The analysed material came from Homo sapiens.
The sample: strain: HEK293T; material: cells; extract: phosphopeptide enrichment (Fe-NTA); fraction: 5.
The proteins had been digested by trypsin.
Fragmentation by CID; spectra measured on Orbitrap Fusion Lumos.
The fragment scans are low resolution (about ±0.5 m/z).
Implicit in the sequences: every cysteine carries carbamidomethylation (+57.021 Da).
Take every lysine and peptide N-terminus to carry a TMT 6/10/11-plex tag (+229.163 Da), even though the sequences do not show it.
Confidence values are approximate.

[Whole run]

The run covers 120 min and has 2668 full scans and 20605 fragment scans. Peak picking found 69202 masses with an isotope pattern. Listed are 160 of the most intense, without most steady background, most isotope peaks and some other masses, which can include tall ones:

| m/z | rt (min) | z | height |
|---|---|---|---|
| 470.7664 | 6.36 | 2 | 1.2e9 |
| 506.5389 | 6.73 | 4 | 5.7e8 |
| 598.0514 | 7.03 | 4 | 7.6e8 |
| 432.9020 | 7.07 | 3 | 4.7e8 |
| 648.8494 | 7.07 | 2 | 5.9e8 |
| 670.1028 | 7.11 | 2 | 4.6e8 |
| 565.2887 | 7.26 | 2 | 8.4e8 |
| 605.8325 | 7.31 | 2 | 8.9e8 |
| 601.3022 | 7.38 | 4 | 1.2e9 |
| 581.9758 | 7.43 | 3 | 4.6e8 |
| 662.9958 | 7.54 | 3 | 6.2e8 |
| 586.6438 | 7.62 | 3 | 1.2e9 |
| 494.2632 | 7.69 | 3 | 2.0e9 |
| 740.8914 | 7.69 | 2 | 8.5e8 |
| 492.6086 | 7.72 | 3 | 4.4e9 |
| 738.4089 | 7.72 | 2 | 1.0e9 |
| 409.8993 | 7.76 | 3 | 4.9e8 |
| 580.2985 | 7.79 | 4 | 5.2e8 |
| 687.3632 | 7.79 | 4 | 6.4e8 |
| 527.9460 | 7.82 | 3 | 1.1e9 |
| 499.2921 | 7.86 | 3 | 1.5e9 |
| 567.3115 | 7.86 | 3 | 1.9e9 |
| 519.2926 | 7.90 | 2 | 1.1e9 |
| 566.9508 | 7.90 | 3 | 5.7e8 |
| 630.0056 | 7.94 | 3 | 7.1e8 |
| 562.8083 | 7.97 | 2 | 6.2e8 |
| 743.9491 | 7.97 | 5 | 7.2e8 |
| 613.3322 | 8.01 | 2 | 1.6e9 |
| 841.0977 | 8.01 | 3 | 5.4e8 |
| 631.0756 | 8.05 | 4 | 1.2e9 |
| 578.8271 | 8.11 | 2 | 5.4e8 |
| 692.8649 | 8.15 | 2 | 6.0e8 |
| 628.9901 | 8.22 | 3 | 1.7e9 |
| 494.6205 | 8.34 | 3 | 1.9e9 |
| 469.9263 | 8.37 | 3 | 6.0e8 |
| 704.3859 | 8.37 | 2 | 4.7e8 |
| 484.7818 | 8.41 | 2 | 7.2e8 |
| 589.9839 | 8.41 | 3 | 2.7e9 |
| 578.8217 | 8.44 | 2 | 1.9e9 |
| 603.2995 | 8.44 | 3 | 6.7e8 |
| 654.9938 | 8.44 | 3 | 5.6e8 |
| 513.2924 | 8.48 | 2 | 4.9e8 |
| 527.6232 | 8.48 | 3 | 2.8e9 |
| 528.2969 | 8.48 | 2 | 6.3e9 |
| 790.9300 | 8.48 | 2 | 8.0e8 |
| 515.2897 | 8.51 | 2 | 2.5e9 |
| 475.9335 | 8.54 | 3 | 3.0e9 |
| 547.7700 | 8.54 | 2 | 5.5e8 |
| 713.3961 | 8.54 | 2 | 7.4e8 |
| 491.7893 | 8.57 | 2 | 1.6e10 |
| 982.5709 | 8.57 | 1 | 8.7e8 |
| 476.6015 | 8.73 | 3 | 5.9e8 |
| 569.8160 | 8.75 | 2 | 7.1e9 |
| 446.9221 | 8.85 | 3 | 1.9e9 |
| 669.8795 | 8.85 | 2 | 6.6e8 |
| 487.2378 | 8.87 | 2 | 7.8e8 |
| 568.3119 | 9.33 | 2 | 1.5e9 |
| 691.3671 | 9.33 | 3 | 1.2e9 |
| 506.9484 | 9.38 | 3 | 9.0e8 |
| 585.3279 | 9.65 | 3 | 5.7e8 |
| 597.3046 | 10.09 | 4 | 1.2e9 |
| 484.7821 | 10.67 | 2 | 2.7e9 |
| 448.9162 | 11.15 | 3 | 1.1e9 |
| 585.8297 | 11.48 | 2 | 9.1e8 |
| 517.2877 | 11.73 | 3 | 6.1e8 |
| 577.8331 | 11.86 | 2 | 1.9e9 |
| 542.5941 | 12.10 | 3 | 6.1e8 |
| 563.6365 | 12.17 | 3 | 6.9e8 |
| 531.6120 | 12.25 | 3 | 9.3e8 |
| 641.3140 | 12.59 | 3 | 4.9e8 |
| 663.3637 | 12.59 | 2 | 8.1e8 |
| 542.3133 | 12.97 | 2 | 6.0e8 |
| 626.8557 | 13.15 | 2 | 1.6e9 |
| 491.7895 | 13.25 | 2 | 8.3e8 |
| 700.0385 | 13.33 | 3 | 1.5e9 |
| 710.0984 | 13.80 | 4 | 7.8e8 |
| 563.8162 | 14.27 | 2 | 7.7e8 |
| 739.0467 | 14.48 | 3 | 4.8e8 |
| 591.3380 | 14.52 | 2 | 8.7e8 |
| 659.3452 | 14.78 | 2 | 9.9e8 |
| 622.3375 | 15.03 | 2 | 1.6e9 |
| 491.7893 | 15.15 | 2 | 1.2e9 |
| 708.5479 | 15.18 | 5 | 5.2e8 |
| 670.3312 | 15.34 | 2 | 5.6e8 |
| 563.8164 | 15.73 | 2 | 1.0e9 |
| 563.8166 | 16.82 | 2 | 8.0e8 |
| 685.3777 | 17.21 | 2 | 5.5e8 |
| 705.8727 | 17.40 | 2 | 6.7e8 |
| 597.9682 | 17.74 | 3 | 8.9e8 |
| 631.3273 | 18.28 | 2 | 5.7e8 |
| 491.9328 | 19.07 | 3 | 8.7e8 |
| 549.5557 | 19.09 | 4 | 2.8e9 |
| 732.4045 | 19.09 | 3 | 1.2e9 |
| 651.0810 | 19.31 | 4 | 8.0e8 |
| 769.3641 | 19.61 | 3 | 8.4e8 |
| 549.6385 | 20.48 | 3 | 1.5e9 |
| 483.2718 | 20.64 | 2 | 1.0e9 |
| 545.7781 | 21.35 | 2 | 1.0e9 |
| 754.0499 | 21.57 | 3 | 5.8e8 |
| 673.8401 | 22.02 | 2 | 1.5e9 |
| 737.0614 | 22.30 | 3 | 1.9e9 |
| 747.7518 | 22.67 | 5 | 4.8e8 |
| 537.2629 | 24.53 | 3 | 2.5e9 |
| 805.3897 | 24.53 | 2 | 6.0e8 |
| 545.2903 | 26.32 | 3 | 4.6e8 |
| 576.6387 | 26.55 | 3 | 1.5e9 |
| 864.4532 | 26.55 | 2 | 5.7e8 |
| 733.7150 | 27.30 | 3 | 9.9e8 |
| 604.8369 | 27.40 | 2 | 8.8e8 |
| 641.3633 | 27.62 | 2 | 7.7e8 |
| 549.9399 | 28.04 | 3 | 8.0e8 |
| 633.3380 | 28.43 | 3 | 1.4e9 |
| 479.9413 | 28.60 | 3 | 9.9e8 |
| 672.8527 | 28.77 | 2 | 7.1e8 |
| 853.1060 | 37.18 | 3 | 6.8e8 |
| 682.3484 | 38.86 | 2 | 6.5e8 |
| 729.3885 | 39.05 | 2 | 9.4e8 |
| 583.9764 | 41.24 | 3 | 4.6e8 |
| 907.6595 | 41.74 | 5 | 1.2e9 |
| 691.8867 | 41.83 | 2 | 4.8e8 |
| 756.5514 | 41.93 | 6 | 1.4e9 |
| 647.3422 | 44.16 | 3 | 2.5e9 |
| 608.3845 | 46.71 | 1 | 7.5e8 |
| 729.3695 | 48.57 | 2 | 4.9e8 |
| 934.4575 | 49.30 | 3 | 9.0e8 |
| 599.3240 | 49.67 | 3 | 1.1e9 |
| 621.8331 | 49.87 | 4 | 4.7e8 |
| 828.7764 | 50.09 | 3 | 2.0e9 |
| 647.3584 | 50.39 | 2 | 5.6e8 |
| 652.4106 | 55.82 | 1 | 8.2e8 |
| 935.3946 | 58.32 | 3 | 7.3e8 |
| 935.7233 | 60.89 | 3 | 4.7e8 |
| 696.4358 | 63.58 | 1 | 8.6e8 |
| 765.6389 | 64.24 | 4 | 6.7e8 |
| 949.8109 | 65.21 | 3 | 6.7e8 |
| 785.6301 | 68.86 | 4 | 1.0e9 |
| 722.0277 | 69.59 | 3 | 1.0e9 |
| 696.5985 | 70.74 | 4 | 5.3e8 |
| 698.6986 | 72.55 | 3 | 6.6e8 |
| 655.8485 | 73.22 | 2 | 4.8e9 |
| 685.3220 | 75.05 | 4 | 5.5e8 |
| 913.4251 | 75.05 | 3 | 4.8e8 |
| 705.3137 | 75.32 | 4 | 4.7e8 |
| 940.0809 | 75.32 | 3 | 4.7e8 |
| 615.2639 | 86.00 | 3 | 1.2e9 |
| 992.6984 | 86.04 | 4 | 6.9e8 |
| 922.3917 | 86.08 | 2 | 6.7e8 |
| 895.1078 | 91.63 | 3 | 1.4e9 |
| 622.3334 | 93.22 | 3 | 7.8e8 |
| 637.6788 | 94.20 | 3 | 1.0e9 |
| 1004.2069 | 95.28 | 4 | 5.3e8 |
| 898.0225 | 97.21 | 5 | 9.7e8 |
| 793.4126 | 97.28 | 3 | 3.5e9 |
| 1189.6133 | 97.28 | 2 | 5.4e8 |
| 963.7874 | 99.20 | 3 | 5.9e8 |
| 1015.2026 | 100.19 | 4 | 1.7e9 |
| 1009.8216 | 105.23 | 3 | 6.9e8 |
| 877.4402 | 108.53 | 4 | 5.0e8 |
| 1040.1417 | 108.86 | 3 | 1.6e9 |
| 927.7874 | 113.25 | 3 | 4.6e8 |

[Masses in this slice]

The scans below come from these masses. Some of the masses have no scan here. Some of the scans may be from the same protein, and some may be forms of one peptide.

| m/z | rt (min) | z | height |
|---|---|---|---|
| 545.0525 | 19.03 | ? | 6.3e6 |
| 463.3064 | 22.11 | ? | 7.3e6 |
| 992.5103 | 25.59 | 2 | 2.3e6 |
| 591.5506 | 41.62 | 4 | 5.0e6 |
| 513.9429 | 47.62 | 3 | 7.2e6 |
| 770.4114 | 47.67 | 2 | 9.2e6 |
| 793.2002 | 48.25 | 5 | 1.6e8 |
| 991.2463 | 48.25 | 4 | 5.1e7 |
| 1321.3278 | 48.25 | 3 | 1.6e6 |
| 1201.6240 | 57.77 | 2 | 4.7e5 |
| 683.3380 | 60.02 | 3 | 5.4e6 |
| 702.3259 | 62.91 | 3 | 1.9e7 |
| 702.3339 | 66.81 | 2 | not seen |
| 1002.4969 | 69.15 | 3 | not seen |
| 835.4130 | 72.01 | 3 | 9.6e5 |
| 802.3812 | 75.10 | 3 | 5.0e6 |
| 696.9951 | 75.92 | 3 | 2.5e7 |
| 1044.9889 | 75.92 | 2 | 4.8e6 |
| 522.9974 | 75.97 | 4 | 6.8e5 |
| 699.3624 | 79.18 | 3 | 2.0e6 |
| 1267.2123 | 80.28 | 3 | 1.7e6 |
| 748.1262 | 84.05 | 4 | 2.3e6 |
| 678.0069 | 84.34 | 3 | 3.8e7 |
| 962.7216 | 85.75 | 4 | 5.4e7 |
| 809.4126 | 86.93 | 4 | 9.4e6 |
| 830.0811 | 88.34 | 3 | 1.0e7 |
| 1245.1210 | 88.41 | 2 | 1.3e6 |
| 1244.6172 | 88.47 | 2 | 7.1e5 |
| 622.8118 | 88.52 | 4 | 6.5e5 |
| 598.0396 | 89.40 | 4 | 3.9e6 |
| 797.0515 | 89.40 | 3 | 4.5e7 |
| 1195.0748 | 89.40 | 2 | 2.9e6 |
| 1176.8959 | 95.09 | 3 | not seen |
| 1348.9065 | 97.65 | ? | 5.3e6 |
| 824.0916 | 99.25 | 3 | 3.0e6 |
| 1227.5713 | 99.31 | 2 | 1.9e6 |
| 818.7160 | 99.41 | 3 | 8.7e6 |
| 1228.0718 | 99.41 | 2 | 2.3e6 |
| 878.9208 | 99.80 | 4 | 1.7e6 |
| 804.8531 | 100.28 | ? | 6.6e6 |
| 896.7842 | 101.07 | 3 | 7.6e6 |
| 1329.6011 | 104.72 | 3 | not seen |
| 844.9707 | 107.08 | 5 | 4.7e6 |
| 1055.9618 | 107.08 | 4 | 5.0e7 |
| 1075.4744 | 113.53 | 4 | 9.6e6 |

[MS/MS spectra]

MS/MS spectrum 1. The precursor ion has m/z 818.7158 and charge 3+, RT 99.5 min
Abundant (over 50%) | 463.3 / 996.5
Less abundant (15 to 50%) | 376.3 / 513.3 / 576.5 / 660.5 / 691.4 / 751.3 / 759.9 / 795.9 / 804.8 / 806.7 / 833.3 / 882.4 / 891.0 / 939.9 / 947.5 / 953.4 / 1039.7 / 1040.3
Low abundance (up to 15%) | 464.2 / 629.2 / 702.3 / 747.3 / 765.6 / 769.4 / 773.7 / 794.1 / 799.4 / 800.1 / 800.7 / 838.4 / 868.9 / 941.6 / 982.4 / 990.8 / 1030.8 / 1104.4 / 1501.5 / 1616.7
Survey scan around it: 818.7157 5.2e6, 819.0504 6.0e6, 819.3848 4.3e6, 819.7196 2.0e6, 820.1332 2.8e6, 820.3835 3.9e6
Top candidate: SPVFSDEDS[Phospho]DLDFDISK
Match confidence: fair, 75%
Also possible: SPVFS[Phospho]DEDSDLDFDISK (speculative, 25%)
Ions assigned (top candidate): y1 at 376.3, y2 at 463.3, y2 13C at 464.2, b3 at 513.3, y3 at 576.5, b4 at 660.5, y4 at 691.4, b11-H3PO4^2 at 702.3, b5 at 747.3, b11^2 at 751.3, b12-H3PO4^2 at 759.9, b12-H2O^2 at 800.1, b13-H3PO4^2 at 833.3, y5 at 838.4, b13^2 at 882.4, b14-H3PO4^2 at 891.0, b14^2 at 939.9, b15-H3PO4^2 at 947.5, y6 at 953.4, b16-H3PO4^2 at 990.8, b15^2 at 996.5, b16^2 at 1039.7, b11 at 1501.5, b12 at 1616.7

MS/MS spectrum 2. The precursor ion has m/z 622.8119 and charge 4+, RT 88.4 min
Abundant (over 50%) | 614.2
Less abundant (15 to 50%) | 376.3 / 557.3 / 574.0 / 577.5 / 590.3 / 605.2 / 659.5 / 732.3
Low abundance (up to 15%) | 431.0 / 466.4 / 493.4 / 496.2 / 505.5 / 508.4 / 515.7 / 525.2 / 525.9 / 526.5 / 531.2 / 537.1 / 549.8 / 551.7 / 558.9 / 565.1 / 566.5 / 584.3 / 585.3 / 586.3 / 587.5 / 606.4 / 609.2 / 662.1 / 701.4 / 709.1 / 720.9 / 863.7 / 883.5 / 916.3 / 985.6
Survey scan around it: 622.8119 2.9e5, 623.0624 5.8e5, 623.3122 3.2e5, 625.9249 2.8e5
Top candidate: TS[Phospho]SVLGMSVESAPAVEEEK
Match confidence: speculative, 35%
Also possible: TSS[Phospho]VLGMSVESAPAVEEEK (speculative, 35%); T[Phospho]SSVLGMSVESAPAVEEEK (speculative, 10%); TSSVLGMSVES[Phospho]APAVEEEK (speculative, 5%)
Ions assigned (top candidate): y1 at 376.3, y2 at 505.5, y8^2 at 551.7, a3 at 557.3, b9-H2O^2 at 577.5, b3 at 585.3, b4-H3PO4 or b9^2 at 586.3, y10^2 at 659.5, y11^2 at 709.1, b12-H2O^2 at 720.9, b15^2 at 863.7, b7 at 985.6

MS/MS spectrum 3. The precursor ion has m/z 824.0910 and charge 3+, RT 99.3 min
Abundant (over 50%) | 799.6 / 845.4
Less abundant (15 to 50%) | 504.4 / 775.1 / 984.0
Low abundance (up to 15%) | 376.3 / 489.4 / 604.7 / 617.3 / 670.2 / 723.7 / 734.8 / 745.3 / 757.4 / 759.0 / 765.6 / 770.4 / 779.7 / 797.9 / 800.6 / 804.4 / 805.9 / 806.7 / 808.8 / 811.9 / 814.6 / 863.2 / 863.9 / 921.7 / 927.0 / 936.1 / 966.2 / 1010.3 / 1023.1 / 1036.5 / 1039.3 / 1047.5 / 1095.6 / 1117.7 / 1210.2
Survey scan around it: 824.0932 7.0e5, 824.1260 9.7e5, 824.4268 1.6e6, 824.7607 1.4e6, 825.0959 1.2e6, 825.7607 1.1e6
Top candidate: EQLS[Phospho]AQELMESGLQIQK
Match confidence: good, 90%
Ions assigned: y1 at 376.3, y2 at 504.4, b8^2 at 604.7, y3 at 617.3, b10^2 at 734.8, y4 at 745.3, b12-H2O^2 at 797.9, b13-H3PO4^2 at 814.6, y14^2 at 936.1, b6 at 966.2, b15^2 at 984.0, y16-H2O^2 at 1047.5, b7 at 1095.6

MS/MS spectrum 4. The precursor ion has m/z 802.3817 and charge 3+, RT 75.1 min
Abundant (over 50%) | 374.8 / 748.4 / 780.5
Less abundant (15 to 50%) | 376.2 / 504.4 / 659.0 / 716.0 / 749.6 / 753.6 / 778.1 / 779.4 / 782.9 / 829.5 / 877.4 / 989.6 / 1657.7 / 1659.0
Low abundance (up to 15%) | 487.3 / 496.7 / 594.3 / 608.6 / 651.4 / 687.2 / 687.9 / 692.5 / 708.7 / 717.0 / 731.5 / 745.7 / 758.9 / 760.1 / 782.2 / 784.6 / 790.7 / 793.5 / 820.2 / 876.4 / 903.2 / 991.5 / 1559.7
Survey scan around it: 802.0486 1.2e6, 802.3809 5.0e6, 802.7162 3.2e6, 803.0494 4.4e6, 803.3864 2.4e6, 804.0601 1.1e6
Top candidate: PM[Oxidation]DTSVLS[Phospho]EEGGEPFQK
Match confidence: firm, 98%
Ions assigned: y4^2 at 374.8, y1 at 376.2, y2-NH3 at 487.3, y7^2 at 496.7, y2 at 504.4, b9-H3PO4^2 at 594.3, y3 at 651.4, b10-H3PO4^2 at 659.0, b11-H3PO4^2 at 687.2, y10^2 at 708.7, b12-H3PO4^2 at 716.0, y4-NH3 at 731.5, y4 at 748.4, y4 13C at 749.6, b13-H3PO4^2 at 780.5, b13-H2O^2 at 820.2, b13^2 at 829.5, b6 at 876.4, y5 at 877.4, b7 at 989.6, y7 at 991.5, b13-H3PO4 at 1559.7, b13 at 1657.7

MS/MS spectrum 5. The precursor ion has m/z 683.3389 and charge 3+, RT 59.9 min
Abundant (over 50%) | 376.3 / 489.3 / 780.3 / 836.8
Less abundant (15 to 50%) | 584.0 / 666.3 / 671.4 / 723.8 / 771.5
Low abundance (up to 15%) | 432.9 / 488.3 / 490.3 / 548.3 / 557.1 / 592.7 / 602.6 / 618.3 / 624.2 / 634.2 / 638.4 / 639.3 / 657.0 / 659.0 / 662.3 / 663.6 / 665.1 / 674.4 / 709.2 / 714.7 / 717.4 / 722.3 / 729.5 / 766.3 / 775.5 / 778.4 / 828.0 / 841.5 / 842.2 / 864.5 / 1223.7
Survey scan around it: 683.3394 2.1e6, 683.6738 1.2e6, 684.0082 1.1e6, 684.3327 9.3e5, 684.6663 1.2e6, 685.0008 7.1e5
Top candidate: SS[Phospho]PQSTDTAM[Oxidation]DLLK
Match confidence: fair, 70%
Also possible: S[Phospho]SPQSTDTAM[Oxidation]DLLK (speculative, 15%)
Ions assigned (top candidate): y1 at 376.3, y5^2 at 432.9, y2 at 489.3, y2 13C at 490.3, b8-H2O^2 at 548.3, b8^2 at 557.1, b9-H2O^2 at 584.0, b9^2 at 592.7, b10^2 at 666.3, b4 at 709.2, b11-H2O^2 at 714.7, y4 at 717.4, b11^2 at 723.8, b12-H2O^2 at 771.5, b5-H2O at 778.4, b12^2 at 780.3, b13-H2O^2 at 828.0, b13^2 at 836.8, y5 at 864.5

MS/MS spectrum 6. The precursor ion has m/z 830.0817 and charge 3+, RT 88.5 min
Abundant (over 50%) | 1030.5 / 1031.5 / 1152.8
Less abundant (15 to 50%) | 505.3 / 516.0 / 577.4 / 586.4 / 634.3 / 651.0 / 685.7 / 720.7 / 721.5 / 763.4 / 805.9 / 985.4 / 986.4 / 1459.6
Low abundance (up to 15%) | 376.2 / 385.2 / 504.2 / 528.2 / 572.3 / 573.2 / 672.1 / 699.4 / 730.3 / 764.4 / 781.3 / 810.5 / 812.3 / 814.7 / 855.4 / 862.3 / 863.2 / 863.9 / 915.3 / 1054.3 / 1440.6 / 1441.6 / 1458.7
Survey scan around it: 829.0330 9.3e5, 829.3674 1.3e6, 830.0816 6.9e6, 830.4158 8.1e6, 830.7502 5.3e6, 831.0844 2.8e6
Top candidate: TSS[Phospho]VLGMSVESAPAVEEEK
Match confidence: tentative, 45%
Also possible: TS[Phospho]SVLGMSVESAPAVEEEK (tentative, 40%); T[Phospho]SSVLGMSVESAPAVEEEK (speculative, 10%)
Ions assigned (top candidate): y1 at 376.2, y2 at 505.3, y7^2 at 516.0, b9-H2O^2 at 577.4, y3 at 634.3, b10^2 at 651.0, b5-H3PO4 at 699.4, b12-H2O^2 at 720.7, b12^2 at 730.3, y4 at 763.4, y4 13C at 764.4, b15-H3PO4^2 at 814.7, y5 at 862.3, b15^2 at 863.9, y6-H2O at 915.3, b7 at 985.4, b7 13C at 986.4, y7 at 1030.5, y7 13C at 1031.5, b8-H2O at 1054.3, b12-H2O at 1440.6, b12-H2O 13C at 1441.6, b12 at 1458.7, b12 13C at 1459.6

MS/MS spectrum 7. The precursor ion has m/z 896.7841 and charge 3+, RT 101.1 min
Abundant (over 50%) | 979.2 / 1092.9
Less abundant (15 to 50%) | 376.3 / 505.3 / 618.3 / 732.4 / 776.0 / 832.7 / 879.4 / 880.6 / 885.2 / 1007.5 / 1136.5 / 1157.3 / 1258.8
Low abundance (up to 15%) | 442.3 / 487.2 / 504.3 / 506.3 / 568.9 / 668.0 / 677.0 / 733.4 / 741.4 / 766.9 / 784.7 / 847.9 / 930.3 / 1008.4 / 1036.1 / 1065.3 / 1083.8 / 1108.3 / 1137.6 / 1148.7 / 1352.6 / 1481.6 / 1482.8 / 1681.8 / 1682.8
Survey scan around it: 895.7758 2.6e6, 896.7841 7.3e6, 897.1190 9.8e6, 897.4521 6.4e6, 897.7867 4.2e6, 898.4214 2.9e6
Top candidate: LVS[Phospho]PETEASEESLQFNLEK
Match confidence: good, 85%
Also possible: LVSPET[Phospho]EASEESLQFNLEK (speculative, 10%)
Ions assigned (top candidate): y1 at 376.3, b2 at 442.3, y2-H2O at 487.2, y6^2 at 504.3, y2 at 505.3, y2 13C at 506.3, b8^2 at 568.9, y3 at 618.3, b10-H2O^2 at 668.0, b10^2 at 677.0, y4 at 732.4, b11^2 at 741.4, b12-H2O^2 at 776.0, b12^2 at 784.7, b13-H2O^2 at 832.7, y5 at 879.4, y5 13C at 880.6, b15^2 at 979.2, y6 at 1007.5, y6 13C at 1008.4, b16^2 at 1036.1, b7 at 1065.3, b17^2 at 1092.9, b8 at 1136.5, b8 13C at 1137.6, b18^2 at 1157.3, b10 at 1352.6, b11 at 1481.6, b11 13C at 1482.8, b13 at 1681.8, b13 13C at 1682.8

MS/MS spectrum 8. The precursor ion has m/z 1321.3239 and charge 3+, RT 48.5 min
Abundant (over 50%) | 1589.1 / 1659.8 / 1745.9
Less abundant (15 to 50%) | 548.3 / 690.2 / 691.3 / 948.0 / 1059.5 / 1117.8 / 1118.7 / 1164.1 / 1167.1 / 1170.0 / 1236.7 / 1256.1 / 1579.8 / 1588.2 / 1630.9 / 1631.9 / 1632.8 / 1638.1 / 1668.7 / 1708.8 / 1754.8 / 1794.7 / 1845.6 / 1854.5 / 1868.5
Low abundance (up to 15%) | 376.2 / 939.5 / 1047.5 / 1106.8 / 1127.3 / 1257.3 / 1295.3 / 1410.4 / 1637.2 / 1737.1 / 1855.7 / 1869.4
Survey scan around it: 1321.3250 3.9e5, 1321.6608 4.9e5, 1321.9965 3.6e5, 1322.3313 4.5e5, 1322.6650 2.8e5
Top candidate: ESEDKPEIEDVGS[Phospho]DEEEEKKDGDK
Match confidence: good, 90%
Ions assigned: y1 at 376.2, y3 at 548.3, b4 at 690.2, b4 13C at 691.3, y10^2 at 948.0, b5 at 1047.5, y14-H3PO4^2 at 1117.8, b16^2 at 1164.1, y20-H3PO4^2 at 1588.2, b10 at 1630.9, b10 13C at 1631.9, y20^2 at 1637.2

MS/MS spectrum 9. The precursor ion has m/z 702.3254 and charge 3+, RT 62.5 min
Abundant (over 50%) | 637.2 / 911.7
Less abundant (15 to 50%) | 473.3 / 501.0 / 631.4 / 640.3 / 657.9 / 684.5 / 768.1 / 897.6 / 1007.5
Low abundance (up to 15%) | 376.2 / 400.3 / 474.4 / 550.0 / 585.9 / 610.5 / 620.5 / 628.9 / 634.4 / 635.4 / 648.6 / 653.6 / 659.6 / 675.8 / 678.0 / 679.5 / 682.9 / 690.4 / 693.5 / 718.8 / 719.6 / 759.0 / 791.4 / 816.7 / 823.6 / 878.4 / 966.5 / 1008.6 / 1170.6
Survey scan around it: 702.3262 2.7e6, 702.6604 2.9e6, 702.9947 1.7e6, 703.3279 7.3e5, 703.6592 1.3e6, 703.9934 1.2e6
Top candidate: LM[Oxidation]LSTSEYS[Phospho]QS[Phospho]PK
Match confidence: firm, 99%
Ions assigned: y1 at 376.2, y2 at 473.3, y2 13C at 474.4, y6-H3PO4^2 at 501.0, y6^2 at 550.0, b8^2 at 585.9, b9-H3PO4^2 at 620.5, y3 at 640.3, y8^2 at 657.9, b10-H3PO4^2 at 684.5, b4 at 690.4, b11-H3PO4^2 at 768.1, b5 at 791.4, b11^2 or b12-H3PO4^2 at 816.7, b6 at 878.4, b7 at 1007.5, b7 13C at 1008.6, b8 at 1170.6

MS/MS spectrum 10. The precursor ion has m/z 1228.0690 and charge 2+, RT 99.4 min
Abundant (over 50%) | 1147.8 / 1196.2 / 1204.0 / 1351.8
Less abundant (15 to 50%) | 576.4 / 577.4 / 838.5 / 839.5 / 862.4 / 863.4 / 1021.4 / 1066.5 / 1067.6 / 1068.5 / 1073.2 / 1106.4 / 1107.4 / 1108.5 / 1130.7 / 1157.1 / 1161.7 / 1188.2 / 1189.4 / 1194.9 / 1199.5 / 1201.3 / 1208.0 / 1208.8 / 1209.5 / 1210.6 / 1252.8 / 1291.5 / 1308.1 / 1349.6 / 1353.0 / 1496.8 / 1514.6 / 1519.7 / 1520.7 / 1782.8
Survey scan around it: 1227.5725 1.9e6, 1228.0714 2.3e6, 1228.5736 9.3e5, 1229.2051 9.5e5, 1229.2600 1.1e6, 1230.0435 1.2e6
Top candidate: SPVFSDEDS[Phospho]DLDFDISK at M+1
Match confidence: fair, 70%
Ions assigned: y3 at 576.4, y3 13C at 577.4, y5 at 838.5, b6 at 862.4, b6 13C at 863.4, y15^2 at 1021.4, y7 at 1066.5, b8 at 1106.4, b8 13C at 1107.4

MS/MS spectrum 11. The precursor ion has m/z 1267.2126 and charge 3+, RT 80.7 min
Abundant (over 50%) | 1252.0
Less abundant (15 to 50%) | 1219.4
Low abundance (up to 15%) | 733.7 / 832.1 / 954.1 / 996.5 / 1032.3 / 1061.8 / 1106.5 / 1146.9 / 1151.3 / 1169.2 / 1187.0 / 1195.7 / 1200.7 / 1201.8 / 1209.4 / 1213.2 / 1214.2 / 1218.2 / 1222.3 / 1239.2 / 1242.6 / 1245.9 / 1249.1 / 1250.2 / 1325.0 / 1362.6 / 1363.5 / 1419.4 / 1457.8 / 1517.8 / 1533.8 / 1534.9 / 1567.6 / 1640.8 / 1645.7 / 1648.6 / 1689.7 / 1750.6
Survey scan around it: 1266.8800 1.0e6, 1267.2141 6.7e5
Top candidate: EPGETAAAAGPEDTDPGPEGSEVGEADGEAEAAAEER at M+2
Match confidence: tentative, 60%
Ions assigned: b31-H2O^2 at 1567.6

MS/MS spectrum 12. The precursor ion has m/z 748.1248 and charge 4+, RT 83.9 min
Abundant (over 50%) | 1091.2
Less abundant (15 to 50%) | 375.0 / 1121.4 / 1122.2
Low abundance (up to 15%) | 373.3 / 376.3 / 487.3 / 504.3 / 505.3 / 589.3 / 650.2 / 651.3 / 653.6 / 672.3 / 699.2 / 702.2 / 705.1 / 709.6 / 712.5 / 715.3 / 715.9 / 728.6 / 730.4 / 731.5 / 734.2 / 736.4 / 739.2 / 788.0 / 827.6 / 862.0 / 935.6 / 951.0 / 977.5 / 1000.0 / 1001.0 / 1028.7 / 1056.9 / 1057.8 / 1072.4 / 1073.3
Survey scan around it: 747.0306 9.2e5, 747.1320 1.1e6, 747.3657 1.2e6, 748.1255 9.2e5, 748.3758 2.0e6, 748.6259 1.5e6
Against scan 4, the neutral mass is about 584.35 Da heavier. The peaks in common include that scan's y1, y2, y3 and y4^2.
Top candidate: QDKPMDTS[Phospho]VLSEEGGEPFQK
Match confidence: tentative, 60%
Also possible: QDKPMDT[Phospho]SVLSEEGGEPFQK (speculative, 30%); QDKPMDTSVLS[Phospho]EEGGEPFQK (speculative, 10%)
Ions assigned (top candidate): y4^2 at 375.0, y1 at 376.3, y2 at 504.3, y2 13C at 505.3, y3 at 651.3, b8-H3PO4^2 at 672.3, y4-H2O at 730.4, y4-H2O 13C at 731.5, b10^2 at 827.6, b11-H2O^2 at 862.0, b12^2 at 935.6, b13^2 at 1000.0, b14^2 at 1028.7, b15^2 at 1056.9, b17-H3PO4^2 or b16^2 at 1121.4

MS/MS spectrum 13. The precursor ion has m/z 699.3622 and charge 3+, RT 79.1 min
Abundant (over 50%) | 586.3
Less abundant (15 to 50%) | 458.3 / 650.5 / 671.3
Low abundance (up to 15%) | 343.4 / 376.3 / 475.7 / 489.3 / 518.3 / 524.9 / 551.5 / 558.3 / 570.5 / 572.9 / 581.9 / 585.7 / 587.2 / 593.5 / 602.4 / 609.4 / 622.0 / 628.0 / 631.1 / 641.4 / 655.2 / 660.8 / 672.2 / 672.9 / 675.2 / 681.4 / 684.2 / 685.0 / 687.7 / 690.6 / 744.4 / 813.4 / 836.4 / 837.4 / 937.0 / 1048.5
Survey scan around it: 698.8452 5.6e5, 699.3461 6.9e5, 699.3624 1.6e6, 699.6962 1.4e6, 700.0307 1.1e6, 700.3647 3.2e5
Top candidate: HLEINPDHS[Phospho]IIETLR
Match confidence: firm, 98%
Ions assigned: b6-H2O^2 at 458.3, y8-H3PO4^2 at 475.7, y4 at 518.3, y10-H3PO4^2 at 581.9, b8^2 at 593.5, b3 at 609.4, b9-H3PO4^2 at 628.0, y11^2 at 687.7, y7-H3PO4 at 813.4, b5 at 836.4, b5 13C at 837.4

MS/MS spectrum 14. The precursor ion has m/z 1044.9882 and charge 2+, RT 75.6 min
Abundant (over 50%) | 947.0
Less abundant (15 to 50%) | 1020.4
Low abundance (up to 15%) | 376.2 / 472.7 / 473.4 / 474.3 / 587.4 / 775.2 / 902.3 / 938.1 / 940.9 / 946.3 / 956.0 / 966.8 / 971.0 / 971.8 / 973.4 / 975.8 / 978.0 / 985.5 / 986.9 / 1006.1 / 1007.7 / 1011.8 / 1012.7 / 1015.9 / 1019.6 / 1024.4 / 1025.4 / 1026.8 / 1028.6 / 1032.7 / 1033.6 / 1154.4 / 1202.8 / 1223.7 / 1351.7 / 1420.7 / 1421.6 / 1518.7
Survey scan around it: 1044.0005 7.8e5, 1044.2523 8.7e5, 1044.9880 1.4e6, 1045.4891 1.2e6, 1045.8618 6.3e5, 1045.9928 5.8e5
Against scan 9, the neutral mass is about 15.99 Da lighter. Recurring here: scan 9's y1 and y2. Shifted by that mass: that scan's b8 to 1154.4.
Top candidate: LMLSTSEYS[Phospho]QS[Phospho]PK
Match confidence: fair, 75%
Also possible: LMLSTS[Phospho]EYSQS[Phospho]PK (speculative, 10%)
Ions assigned (top candidate): y1 at 376.2, y2 at 473.4, b3 at 587.4, b7-H2O at 973.4, b8 at 1154.4, b9-H3PO4 at 1223.7, b10-H3PO4 at 1351.7, b11-H3PO4 at 1518.7

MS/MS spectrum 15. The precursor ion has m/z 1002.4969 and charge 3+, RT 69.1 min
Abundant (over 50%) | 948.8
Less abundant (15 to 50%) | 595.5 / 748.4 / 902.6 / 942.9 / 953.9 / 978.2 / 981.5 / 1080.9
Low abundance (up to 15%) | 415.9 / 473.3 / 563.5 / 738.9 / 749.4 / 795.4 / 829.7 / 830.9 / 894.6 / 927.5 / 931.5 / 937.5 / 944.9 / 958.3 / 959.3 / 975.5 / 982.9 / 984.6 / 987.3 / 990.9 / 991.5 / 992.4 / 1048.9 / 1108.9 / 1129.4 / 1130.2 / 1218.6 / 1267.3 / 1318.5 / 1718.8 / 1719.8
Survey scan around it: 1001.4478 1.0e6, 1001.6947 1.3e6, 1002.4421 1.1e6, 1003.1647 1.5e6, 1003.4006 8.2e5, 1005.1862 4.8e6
Top candidate: QDKPM[Oxidation]DTSVLS[Phospho]EEGGEPFQK
Match confidence: good, 95%
Ions assigned: b3^2 at 415.9, b2 at 473.3, b6^2 at 595.5, b9^2 at 738.9, y4 at 748.4, y4 13C at 749.4, b10^2 at 795.4, b12-H3PO4^2 at 894.6, b4 at 927.5, b14-H3PO4^2 at 987.3, y16-H3PO4^2 at 990.9, y7 at 991.5, b16-H3PO4^2 at 1080.9, y18^2 at 1267.3, y10-H3PO4 at 1318.5, y14-H3PO4 at 1718.8, y14-H3PO4 13C at 1719.8

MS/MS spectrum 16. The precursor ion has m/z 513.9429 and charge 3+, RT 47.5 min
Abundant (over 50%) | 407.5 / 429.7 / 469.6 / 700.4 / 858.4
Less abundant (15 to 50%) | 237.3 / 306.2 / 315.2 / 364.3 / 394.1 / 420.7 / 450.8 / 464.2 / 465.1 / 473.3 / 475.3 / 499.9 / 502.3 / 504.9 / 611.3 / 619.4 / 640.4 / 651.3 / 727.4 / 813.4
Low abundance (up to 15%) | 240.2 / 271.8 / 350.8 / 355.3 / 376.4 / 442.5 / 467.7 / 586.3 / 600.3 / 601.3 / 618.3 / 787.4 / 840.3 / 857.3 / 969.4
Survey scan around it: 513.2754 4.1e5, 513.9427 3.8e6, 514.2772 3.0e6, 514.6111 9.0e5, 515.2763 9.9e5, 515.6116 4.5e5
Top candidate: GDALNLSS[Phospho]PK
Match confidence: firm, 99%
Ions assigned: y2^2 or b3^2 at 237.3, y3-H3PO4^2 at 271.8, y4-H3PO4^2 at 315.2, b5^2 at 350.8, y4-H2O^2 at 355.3, y4^2 at 364.3, y1 at 376.4, b6^2 at 407.5, y5^2 at 420.7, b7^2 at 450.8, y2 or b3 at 473.3, b4 at 586.3, y3 at 640.4, b5 at 700.4, y4 at 727.4, b6 at 813.4, y5 at 840.3

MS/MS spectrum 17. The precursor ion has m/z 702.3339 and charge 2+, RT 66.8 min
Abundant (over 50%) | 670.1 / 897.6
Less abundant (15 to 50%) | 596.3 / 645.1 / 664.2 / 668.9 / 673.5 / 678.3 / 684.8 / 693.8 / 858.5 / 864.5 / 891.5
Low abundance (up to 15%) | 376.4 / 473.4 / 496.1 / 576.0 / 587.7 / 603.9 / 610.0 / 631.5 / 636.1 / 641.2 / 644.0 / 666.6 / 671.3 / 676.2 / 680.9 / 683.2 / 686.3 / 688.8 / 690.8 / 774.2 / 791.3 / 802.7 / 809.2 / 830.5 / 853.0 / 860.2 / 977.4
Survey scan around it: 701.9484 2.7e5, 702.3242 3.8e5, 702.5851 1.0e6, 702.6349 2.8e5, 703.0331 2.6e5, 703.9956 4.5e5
Top candidate: no peptide assigned

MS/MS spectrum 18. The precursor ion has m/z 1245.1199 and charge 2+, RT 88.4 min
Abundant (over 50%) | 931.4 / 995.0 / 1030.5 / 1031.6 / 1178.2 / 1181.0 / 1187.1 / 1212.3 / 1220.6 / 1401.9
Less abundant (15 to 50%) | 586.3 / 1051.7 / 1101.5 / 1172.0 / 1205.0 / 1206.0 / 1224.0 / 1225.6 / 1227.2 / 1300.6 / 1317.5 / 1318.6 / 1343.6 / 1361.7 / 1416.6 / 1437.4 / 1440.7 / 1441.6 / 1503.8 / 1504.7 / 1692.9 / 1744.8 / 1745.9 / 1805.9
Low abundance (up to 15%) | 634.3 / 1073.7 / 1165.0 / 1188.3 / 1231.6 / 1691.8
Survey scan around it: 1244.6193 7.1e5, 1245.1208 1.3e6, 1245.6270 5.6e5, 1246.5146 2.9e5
Top candidate: TS[Phospho]SVLGMSVESAPAVEEEK at M+1
Match confidence: tentative, 45%
Also possible: TSS[Phospho]VLGMSVESAPAVEEEK at M+1 (tentative, 40%); T[Phospho]SSVLGMSVESAPAVEEEK at M+1 (speculative, 15%)
Ions assigned (top candidate): b4-H3PO4 at 586.3, y3 at 634.3, y7 at 1030.5, y7 13C at 1031.6, b9-H3PO4 at 1073.7, y8 at 1101.5, b10 at 1300.6, y10 at 1317.5, y10 13C at 1318.6, y11 at 1416.6, b12-H2O at 1440.7, y12 at 1503.8, y14 at 1691.8

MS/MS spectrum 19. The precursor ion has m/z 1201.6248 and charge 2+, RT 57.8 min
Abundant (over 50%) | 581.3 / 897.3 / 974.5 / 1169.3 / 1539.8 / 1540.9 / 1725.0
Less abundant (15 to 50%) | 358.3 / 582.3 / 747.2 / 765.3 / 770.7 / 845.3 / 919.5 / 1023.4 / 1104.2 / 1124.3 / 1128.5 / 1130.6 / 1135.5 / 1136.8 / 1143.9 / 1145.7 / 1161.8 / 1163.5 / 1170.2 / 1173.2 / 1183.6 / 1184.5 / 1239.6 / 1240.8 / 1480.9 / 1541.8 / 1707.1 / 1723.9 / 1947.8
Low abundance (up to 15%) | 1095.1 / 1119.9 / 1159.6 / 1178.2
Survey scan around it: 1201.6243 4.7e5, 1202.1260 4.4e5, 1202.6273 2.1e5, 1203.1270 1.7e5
Top candidate: QPGS[Phospho]PSPPSIPETGQGVTK
Match confidence: fair, 70%
Also possible: QPGSPS[Phospho]PPSIPETGQGVTK (speculative, 20%)
Ions assigned (top candidate): b1 at 358.3, b4-H3PO4 at 581.3, b4-H3PO4 13C at 582.3, b6-H3PO4 at 765.3, y13^2 at 770.7, b6-H2O at 845.3, y16-H3PO4^2 at 897.3, y7 at 919.5, y17^2 at 974.5, y18^2 at 1023.4, y9-NH3 at 1128.5, y9 at 1145.7, b10-H3PO4 at 1159.6, b10-H2O at 1239.6, y13 at 1539.8, y15 at 1723.9, y17 at 1947.8

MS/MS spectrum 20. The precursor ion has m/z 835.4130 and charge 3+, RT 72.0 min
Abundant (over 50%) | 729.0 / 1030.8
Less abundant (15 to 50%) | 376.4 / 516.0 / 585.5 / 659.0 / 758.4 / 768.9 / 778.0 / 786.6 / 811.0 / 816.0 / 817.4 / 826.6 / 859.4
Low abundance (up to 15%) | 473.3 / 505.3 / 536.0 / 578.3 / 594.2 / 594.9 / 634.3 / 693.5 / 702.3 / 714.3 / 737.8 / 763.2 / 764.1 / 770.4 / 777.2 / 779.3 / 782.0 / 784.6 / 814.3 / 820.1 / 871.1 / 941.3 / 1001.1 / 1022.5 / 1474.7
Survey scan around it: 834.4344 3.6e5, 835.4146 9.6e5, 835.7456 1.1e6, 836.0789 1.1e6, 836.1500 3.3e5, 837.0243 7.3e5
Top candidate: TS[Phospho]SVLGM[Oxidation]SVESAPAVEEEK
Match confidence: tentative, 40%
Also possible: TSS[Phospho]VLGM[Oxidation]SVESAPAVEEEK (speculative, 35%); TSSVLGM[Oxidation]S[Phospho]VESAPAVEEEK (speculative, 15%); T[Phospho]SSVLGM[Oxidation]SVESAPAVEEEK (speculative, 5%)
Ions assigned (top candidate): y1 at 376.4, y2 at 505.3, y7^2 at 516.0, b3 or b9-H2O^2 at 585.5, b9^2 at 594.2, y3 at 634.3, b10^2 at 659.0, b11-H2O^2 at 693.5, b11^2 at 702.3, b12-H2O^2 at 729.0, b12^2 or b13-H3PO4^2 at 737.8, y4 at 763.2, b5-H2O at 779.3, b13^2 at 786.6, y7 at 1030.8, b12 at 1474.7

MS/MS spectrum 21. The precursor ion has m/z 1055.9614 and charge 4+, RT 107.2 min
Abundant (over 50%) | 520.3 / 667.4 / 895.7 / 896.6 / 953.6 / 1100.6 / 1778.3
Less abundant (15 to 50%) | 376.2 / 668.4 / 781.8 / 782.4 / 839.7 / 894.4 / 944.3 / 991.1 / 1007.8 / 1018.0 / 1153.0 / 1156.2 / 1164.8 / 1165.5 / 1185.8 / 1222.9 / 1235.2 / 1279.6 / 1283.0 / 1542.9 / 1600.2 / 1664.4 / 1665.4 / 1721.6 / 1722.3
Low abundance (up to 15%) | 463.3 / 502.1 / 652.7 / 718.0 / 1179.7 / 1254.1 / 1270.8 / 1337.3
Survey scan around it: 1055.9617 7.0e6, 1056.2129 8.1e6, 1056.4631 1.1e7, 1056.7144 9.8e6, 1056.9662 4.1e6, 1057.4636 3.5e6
Top candidate: KDDNDEEEEDIDFFEDIDS[Phospho]DEDEGGLFGSK
Match confidence: firm, 99%
Ions assigned: y1 at 376.2, y2 at 463.3, y3 at 520.3, b7^2 at 652.7, y4 at 667.4, y4 13C at 668.4, b9^2 at 781.8, b10^2 at 839.7, y7 at 894.4, b11^2 at 895.7, b12^2 at 953.6, b14^2 at 1100.6, b15-H2O^2 at 1156.2, b15^2 at 1165.5, b16^2 at 1222.9, y13 or b23^2 at 1664.4, b25^2 at 1721.6

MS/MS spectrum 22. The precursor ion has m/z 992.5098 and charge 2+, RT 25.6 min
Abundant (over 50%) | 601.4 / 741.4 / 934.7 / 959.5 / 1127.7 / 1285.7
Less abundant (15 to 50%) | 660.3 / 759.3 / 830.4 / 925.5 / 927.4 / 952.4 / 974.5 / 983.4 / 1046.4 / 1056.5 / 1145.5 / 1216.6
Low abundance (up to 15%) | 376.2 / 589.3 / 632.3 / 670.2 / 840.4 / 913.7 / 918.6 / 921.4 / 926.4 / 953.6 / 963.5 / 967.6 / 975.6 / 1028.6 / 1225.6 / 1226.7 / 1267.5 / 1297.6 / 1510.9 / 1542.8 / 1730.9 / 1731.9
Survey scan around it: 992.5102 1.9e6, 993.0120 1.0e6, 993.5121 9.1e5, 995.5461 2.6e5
Top candidate: NGSTAVAESVAS[Phospho]PQK
Match confidence: firm, 99%
Ions assigned: y1 at 376.2, b4 at 589.3, y3 at 601.4, a5 at 632.3, b5 at 660.3, y4-H3PO4 at 670.2, y5-H3PO4 or b6-H2O at 741.4, b6 at 759.3, b7 at 830.4, y6-H3PO4 at 840.4, y6-NH3 at 921.4, y7-H3PO4 at 927.4, b8 at 959.5, precursor-H2O^2 at 983.4, b9-H2O at 1028.6, b9 at 1046.4, y8-H3PO4 at 1056.5, y9-H3PO4 at 1127.7, b10 at 1145.5, b11 at 1216.6, y9 at 1225.6, y10-H3PO4 at 1226.7, b12-H3PO4 at 1285.7, y11-H3PO4 at 1297.6, b14-H3PO4 at 1510.9, y14-H3PO4 at 1542.8

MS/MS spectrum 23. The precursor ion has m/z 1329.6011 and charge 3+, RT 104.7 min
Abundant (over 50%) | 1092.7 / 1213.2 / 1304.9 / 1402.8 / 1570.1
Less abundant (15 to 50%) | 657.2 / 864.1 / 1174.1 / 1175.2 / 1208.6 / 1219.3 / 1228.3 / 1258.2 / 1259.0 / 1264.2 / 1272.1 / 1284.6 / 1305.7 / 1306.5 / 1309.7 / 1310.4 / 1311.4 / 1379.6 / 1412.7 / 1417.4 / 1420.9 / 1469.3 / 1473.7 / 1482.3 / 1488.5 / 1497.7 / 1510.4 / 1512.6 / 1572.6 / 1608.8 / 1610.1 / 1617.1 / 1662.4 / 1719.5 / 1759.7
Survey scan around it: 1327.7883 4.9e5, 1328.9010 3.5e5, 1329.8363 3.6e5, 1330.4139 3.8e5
Top candidate: not identified

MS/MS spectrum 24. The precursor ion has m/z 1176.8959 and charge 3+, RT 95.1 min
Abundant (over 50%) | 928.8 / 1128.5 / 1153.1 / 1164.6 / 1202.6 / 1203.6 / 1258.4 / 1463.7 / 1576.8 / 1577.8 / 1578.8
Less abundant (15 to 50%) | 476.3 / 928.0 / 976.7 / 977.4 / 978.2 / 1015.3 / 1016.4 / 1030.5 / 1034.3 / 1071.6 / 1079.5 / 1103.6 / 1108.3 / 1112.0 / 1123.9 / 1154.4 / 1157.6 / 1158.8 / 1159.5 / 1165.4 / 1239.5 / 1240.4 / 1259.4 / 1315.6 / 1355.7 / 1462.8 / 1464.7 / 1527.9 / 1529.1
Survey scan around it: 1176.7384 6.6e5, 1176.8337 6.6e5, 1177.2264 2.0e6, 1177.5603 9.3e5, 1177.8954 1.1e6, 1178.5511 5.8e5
Top candidate: FVPAENDSILM[Oxidation]NPAQDGEVQLS[Phospho]QNDDK
Match confidence: good, 90%
Ions assigned: b2 at 476.3, y14^2 at 928.8, y15^2 at 977.4, y6 at 1015.3, y7-H3PO4 at 1030.5, y16^2 at 1034.3, b8-H2O at 1071.6, y7 at 1128.5, b9 at 1202.6, b9 13C at 1203.6, y8-NH3 at 1239.5, y8-NH3 13C at 1240.4, y9 at 1355.7, b11 at 1462.8, b11 13C at 1463.7, b12 or y26^2 at 1576.8

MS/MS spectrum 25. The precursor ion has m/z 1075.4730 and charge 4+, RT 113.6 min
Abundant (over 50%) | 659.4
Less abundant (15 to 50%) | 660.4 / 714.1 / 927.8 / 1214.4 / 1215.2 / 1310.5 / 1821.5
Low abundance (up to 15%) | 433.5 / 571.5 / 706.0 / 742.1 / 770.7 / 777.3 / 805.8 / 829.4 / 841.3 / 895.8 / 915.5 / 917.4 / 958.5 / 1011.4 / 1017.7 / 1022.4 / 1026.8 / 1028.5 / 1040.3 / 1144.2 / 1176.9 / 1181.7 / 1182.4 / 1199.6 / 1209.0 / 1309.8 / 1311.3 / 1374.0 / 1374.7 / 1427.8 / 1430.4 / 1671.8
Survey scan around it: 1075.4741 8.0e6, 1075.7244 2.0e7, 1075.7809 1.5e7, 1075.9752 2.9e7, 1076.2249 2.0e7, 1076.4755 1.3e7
Top candidate: SSGDVLETFNFLENADDS[Phospho]DEDEENDMIEGIPEGK
Match confidence: tentative, 45%
Also possible: SSGDVLET[Phospho]FNFLENADDSDEDEENDMIEGIPEGK (speculative, 5%)
Ions assigned (top candidate): y2 or a3 at 433.5, y4 at 659.4, y4 13C at 660.4, b11^2 at 714.1, y6 at 829.4, b7 at 917.4, y7 at 958.5

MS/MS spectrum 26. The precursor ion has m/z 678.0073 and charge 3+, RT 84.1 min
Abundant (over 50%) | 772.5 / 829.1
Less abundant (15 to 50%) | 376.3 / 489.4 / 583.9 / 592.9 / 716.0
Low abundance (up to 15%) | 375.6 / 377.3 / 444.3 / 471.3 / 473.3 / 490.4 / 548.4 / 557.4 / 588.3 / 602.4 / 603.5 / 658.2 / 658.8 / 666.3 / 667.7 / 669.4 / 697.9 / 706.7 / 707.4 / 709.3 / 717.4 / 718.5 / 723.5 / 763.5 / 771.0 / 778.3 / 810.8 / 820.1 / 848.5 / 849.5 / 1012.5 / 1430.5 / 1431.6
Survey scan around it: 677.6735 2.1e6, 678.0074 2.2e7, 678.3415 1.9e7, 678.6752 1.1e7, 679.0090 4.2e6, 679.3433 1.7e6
Top candidate: SS[Phospho]PQSTDTAMDLLK
Match confidence: fair, 80%
Also possible: S[Phospho]SPQSTDTAMDLLK (speculative, 15%)
Ions assigned (top candidate): y1 at 376.3, y1 13C at 377.3, y2-H2O at 471.3, y2 at 489.4, y2 13C at 490.4, b8-H2O^2 at 548.4, b8^2 at 557.4, b9-H2O^2 at 583.9, b9^2 at 592.9, y3 at 602.4, y3 13C at 603.5, b10^2 at 658.2, b11-H2O^2 at 706.7, b4 at 709.3, b11^2 at 716.0, y4 at 717.4, y4 13C at 718.5, b12-H3PO4^2 at 723.5, b12-H2O^2 at 763.5, b12^2 at 772.5, b5-H2O at 778.3, b13-H2O^2 at 820.1, b13^2 at 829.1, y5 at 848.5, y5 13C at 849.5, b7 at 1012.5, b11 at 1430.5, b11 13C at 1431.6

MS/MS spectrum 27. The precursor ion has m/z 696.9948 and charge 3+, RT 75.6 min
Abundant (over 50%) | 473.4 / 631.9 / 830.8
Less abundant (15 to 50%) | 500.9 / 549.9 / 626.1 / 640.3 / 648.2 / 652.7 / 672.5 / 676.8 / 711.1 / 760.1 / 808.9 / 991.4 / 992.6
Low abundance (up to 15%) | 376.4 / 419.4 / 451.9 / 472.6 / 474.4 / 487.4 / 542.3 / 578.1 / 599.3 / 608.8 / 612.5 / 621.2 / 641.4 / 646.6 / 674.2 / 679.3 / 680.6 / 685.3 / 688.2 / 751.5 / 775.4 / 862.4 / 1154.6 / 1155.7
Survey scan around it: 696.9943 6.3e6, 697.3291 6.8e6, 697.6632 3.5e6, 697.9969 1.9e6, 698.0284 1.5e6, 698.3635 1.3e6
Against scan 9, the neutral mass is about 15.99 Da lighter. Shared peaks include scan 9's y2, y3 and y6^2. Moved by the same mass: scan 9's b4 to 674.2, b5 to 775.4, b6 to 862.4, b7 to 991.4, b8 to 1154.6.
Top candidate: LMLSTSEYS[Phospho]QS[Phospho]PK
Match confidence: firm, 99%
Ions assigned: y5-H3PO4^2 at 419.4, y2 at 473.4, y2 13C at 474.4, b7-H2O^2 at 487.4, y6-H3PO4^2 at 500.9, y3-H3PO4 at 542.3, y6^2 at 549.9, b8^2 at 578.1, y8-H3PO4^2 at 608.8, b9-H3PO4^2 at 612.5, y3 at 640.3, y3 13C at 641.4, b4 at 674.2, b10-H3PO4^2 at 676.8, b11-H3PO4^2 at 760.1, b5 at 775.4, b6 at 862.4, b7 at 991.4, b7 13C at 992.6, b8 at 1154.6, b8 13C at 1155.7

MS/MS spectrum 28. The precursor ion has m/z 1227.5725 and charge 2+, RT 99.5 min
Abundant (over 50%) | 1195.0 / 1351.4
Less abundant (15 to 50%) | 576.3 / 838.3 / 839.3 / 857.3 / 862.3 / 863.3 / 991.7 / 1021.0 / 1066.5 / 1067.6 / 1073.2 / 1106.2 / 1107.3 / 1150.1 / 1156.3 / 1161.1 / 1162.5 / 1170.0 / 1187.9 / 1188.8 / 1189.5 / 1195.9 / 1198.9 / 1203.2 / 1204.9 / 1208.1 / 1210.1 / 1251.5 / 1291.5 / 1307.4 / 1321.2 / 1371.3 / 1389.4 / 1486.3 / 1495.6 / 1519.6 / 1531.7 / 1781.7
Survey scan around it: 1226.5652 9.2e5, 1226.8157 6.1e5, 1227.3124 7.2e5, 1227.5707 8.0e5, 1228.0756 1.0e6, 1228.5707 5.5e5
Top candidate: SPVFSDEDS[Phospho]DLDFDISK
Match confidence: good, 85%
Ions assigned: y3 at 576.3, y5 at 838.3, y5 13C at 839.3, b6 at 862.3, b6 13C at 863.3, b7 at 991.7, y15^2 at 1021.0, y7 at 1066.5, b8 at 1106.2, b8 13C at 1107.3

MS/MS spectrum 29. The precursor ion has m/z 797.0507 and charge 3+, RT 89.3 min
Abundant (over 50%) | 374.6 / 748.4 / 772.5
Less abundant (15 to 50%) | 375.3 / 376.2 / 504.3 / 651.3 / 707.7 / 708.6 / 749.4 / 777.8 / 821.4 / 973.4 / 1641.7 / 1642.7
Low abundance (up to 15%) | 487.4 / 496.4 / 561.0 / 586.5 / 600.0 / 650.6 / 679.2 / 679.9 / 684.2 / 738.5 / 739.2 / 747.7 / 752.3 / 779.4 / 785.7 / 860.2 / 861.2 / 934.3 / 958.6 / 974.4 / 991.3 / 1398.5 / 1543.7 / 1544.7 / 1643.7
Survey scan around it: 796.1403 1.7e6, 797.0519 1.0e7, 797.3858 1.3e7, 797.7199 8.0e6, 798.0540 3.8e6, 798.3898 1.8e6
Against scan 4, this peptide measures about 15.99 Da lighter. Shared peaks include that scan's y1, y2, y3, y4, y4^2, y7, y7^2 and y10^2. Shifted by that mass, divided by the ion's charge: that scan's b7 to 973.4, b13 to 1641.7, b13^2 to 821.4.
Top candidate: PMDTSVLS[Phospho]EEGGEPFQK
Match confidence: good, 90%
Also possible: PMDTS[Phospho]VLSEEGGEPFQK (speculative, 5%)
Ions assigned (top candidate): y4^2 at 374.6, y1 at 376.2, y7^2 at 496.4, y2 at 504.3, y8^2 at 561.0, b9-H3PO4^2 at 586.5, b10-H3PO4^2 at 650.6, y3 at 651.3, b11-H3PO4^2 at 679.2, b12-H3PO4^2 at 707.7, y10^2 at 708.6, b12-H2O^2 at 747.7, y4 at 748.4, y4 13C at 749.4, b13-H3PO4^2 at 772.5, b13^2 at 821.4, b6 or y14-H3PO4^2 at 860.2, b16-H3PO4^2 at 958.6, b7 at 973.4, y7 at 991.3, b10 at 1398.5, b13-H3PO4 at 1543.7, b13-H3PO4 13C at 1544.7, b13 at 1641.7, b13 13C at 1642.7

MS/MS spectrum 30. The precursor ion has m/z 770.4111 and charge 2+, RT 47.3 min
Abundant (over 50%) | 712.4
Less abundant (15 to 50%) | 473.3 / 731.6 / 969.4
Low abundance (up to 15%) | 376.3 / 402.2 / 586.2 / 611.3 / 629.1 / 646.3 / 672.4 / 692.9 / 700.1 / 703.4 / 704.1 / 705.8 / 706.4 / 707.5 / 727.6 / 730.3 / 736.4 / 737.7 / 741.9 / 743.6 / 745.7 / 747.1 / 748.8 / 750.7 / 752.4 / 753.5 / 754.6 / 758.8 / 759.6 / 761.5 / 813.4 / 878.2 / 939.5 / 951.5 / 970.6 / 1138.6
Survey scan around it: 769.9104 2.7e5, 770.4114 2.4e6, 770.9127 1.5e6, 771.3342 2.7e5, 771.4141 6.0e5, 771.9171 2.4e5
The same neutral mass as scan 16, at another charge and at about the same time. Shared peaks include scan 16's b4, b6 and y1.
Top candidate: GDALNLSS[Phospho]PK
Match confidence: fair, 70%
Also possible: GDALNLS[Phospho]SPK (speculative, 25%)
Ions assigned (top candidate): y1 at 376.3, b2 at 402.2, y2 or b3 at 473.3, b4 at 586.2, precursor-H2O^2 at 761.5, b6 at 813.4, b8-H3PO4 or y7-H3PO4 at 969.4, y8 at 1138.6

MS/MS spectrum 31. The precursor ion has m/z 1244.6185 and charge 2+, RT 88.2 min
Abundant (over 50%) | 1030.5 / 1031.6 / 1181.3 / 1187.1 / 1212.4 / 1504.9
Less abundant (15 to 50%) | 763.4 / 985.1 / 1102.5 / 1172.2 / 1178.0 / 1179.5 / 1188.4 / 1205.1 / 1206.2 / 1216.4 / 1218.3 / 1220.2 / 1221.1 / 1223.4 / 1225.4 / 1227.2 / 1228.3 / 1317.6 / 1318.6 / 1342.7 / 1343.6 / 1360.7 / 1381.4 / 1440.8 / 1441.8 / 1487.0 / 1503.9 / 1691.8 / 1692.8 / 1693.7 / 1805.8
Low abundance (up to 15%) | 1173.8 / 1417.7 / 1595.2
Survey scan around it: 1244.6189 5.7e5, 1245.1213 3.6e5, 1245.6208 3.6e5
Top candidate: TS[Phospho]SVLGMSVESAPAVEEEK
Match confidence: tentative, 40%
Also possible: TSS[Phospho]VLGMSVESAPAVEEEK (speculative, 35%); T[Phospho]SSVLGMSVESAPAVEEEK (speculative, 15%)
Ions assigned (top candidate): y4 at 763.4, y7 at 1030.5, y7 13C at 1031.6, y10 at 1317.6, b12-H3PO4 at 1360.7, y12 at 1503.9, y14 at 1691.8

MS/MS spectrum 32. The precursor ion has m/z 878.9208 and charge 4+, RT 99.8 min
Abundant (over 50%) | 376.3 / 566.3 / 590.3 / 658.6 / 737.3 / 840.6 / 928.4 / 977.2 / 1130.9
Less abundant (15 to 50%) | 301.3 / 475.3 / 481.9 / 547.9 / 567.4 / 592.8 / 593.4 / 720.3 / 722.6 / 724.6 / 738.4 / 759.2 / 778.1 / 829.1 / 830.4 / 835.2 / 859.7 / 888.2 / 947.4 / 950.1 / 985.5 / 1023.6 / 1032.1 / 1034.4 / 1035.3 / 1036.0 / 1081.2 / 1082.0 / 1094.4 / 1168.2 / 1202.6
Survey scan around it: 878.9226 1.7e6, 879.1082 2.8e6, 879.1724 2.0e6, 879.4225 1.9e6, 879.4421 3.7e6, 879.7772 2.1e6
Compared with scan 24, this peptide measures about 16.01 Da lighter. Recurring here: scan 24's b9, y14^2, y15^2 and y16^2.
Top candidate: FVPAENDSILMNPAQDGEVQLS[Phospho]QNDDK
Match confidence: fair, 80%
Also possible: FVPAENDS[Phospho]ILMNPAQDGEVQLSQNDDK (speculative, 10%)
Ions assigned (top candidate): y1 at 376.3, y4 at 720.3, y11-H3PO4^2 at 722.6, y12^2 at 829.1, y14^2 at 928.4, y15^2 at 977.2, y16^2 at 1034.4, b9 at 1202.6

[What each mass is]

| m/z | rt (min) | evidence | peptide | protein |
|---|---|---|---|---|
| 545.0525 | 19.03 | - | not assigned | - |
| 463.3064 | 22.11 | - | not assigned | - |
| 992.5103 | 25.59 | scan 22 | NGSTAVAESVAS[Phospho]PQK | TP53BP1 |
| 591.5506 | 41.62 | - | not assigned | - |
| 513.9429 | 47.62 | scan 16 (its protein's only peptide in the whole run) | GDALNLSS[Phospho]PK | ZSCAN5A (or a close relative) (rests on one peptide) |
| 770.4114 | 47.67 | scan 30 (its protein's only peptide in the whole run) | GDALNLSS[Phospho]PK (site uncertain) | ZSCAN5A (or a close relative) (rests on one peptide) |
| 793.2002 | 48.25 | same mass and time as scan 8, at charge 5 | ESEDKPEIEDVGS[Phospho]DEEEEKKDGDK | HSP90AA1 |
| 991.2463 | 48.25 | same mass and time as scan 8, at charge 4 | ESEDKPEIEDVGS[Phospho]DEEEEKKDGDK | HSP90AA1 |
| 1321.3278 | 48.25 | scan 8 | ESEDKPEIEDVGS[Phospho]DEEEEKKDGDK | HSP90AA1 |
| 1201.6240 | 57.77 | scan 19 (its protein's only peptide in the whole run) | QPGS[Phospho]PSPPSIPETGQGVTK (site uncertain) | ZNF385A (rests on one peptide) |
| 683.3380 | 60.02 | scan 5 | SS[Phospho]PQSTDTAM[Oxidation]DLLK (site uncertain) | HMGXB4 |
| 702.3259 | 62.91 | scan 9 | LM[Oxidation]LSTSEYS[Phospho]QS[Phospho]PK | TP53BP1 |
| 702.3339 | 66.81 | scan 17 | not assigned | - |
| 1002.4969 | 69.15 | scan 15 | QDKPM[Oxidation]DTSVLS[Phospho]EEGGEPFQK | TP53BP1 |
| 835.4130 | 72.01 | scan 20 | TS[Phospho]SVLGM[Oxidation]SVESAPAVEEEK (site uncertain) | TP53BP1 |
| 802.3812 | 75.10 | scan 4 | PM[Oxidation]DTSVLS[Phospho]EEGGEPFQK | TP53BP1 |
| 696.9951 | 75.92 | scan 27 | LMLSTSEYS[Phospho]QS[Phospho]PK | TP53BP1 |
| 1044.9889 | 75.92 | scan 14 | LMLSTSEYS[Phospho]QS[Phospho]PK (site uncertain) | TP53BP1 |
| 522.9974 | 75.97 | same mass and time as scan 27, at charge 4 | LMLSTSEYS[Phospho]QS[Phospho]PK | TP53BP1 |
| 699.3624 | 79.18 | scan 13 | HLEINPDHS[Phospho]IIETLR | HSP90AA1 |
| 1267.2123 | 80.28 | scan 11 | EPGETAAAAGPEDTDPGPEGSEVGEADGEAEAAAEER at M+2 (uncertain) | ZNF316, if the peptide is right |
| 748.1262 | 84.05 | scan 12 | QDKPMDTS[Phospho]VLSEEGGEPFQK (site uncertain) | TP53BP1 |
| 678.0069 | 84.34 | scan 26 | SS[Phospho]PQSTDTAMDLLK (site uncertain) | HMGXB4 |
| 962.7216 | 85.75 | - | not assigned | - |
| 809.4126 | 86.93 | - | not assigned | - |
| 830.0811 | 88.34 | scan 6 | TSS[Phospho]VLGMSVESAPAVEEEK (site uncertain) | TP53BP1 |
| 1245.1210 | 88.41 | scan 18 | TS[Phospho]SVLGMSVESAPAVEEEK at M+1 (site uncertain) | TP53BP1 |
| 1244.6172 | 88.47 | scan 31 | TS[Phospho]SVLGMSVESAPAVEEEK (site uncertain) | TP53BP1 |
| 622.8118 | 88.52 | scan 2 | TS[Phospho]SVLGMSVESAPAVEEEK (site uncertain) | TP53BP1 |
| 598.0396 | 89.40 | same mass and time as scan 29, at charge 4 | PMDTSVLS[Phospho]EEGGEPFQK (site uncertain) | TP53BP1 |
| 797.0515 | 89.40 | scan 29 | PMDTSVLS[Phospho]EEGGEPFQK (site uncertain) | TP53BP1 |
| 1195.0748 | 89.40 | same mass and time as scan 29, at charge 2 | PMDTSVLS[Phospho]EEGGEPFQK (site uncertain) | TP53BP1 |
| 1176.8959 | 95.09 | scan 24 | FVPAENDSILM[Oxidation]NPAQDGEVQLS[Phospho]QNDDK | TP53BP1 |
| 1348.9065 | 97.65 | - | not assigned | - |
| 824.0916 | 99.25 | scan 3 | EQLS[Phospho]AQELMESGLQIQK | TP53BP1 |
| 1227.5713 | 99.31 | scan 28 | SPVFSDEDS[Phospho]DLDFDISK | MPHOSPH10 |
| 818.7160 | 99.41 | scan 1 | SPVFSDEDS[Phospho]DLDFDISK (site uncertain) | MPHOSPH10 |
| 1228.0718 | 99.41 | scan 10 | SPVFSDEDS[Phospho]DLDFDISK at M+1 (uncertain) | MPHOSPH10, if the peptide is right |
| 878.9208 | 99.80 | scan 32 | FVPAENDSILMNPAQDGEVQLS[Phospho]QNDDK (site uncertain) | TP53BP1 |
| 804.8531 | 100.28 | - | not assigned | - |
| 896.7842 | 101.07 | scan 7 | LVS[Phospho]PETEASEESLQFNLEK (site uncertain) | TP53BP1 |
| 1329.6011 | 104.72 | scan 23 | not assigned | - |
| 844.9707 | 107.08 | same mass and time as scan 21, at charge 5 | KDDNDEEEEDIDFFEDIDS[Phospho]DEDEGGLFGSK | MPHOSPH10 |
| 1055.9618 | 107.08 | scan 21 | KDDNDEEEEDIDFFEDIDS[Phospho]DEDEGGLFGSK | MPHOSPH10 |
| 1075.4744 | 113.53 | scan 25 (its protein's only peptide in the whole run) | SSGDVLETFNFLENADDS[Phospho]DEDEENDMIEGIPEGK (only a guess) | STRN3, if the peptide is right (rests on one peptide) |

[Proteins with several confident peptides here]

- Scans 1, 21 and 28: 2 peptides of U3 small nucleolar ribonucleoprotein protein MPP10 (MPHOSPH10, O00566). These scans cover residues 163-179 and 224-253 of its 681 residues. Scan 10 may belong here too.
- Scans 2, 3, 4, 6, 7, 9, 12, 14, 15, 18, 20, 22, 24, 27, 29, 31 and 32: 8 peptides of TP53-binding protein 1 (TP53BP1, Q12888). These scans cover residues 117-135, 277-293, 388-407, 515-527, 559-585, 991-1009 and 1017-1031 of its 1972 residues.
- Scans 8 and 13: 2 peptides of Heat shock protein HSP 90-alpha (HSP90AA1, P07900). These scans cover residues 251-274 and 633-647 of its 732 residues.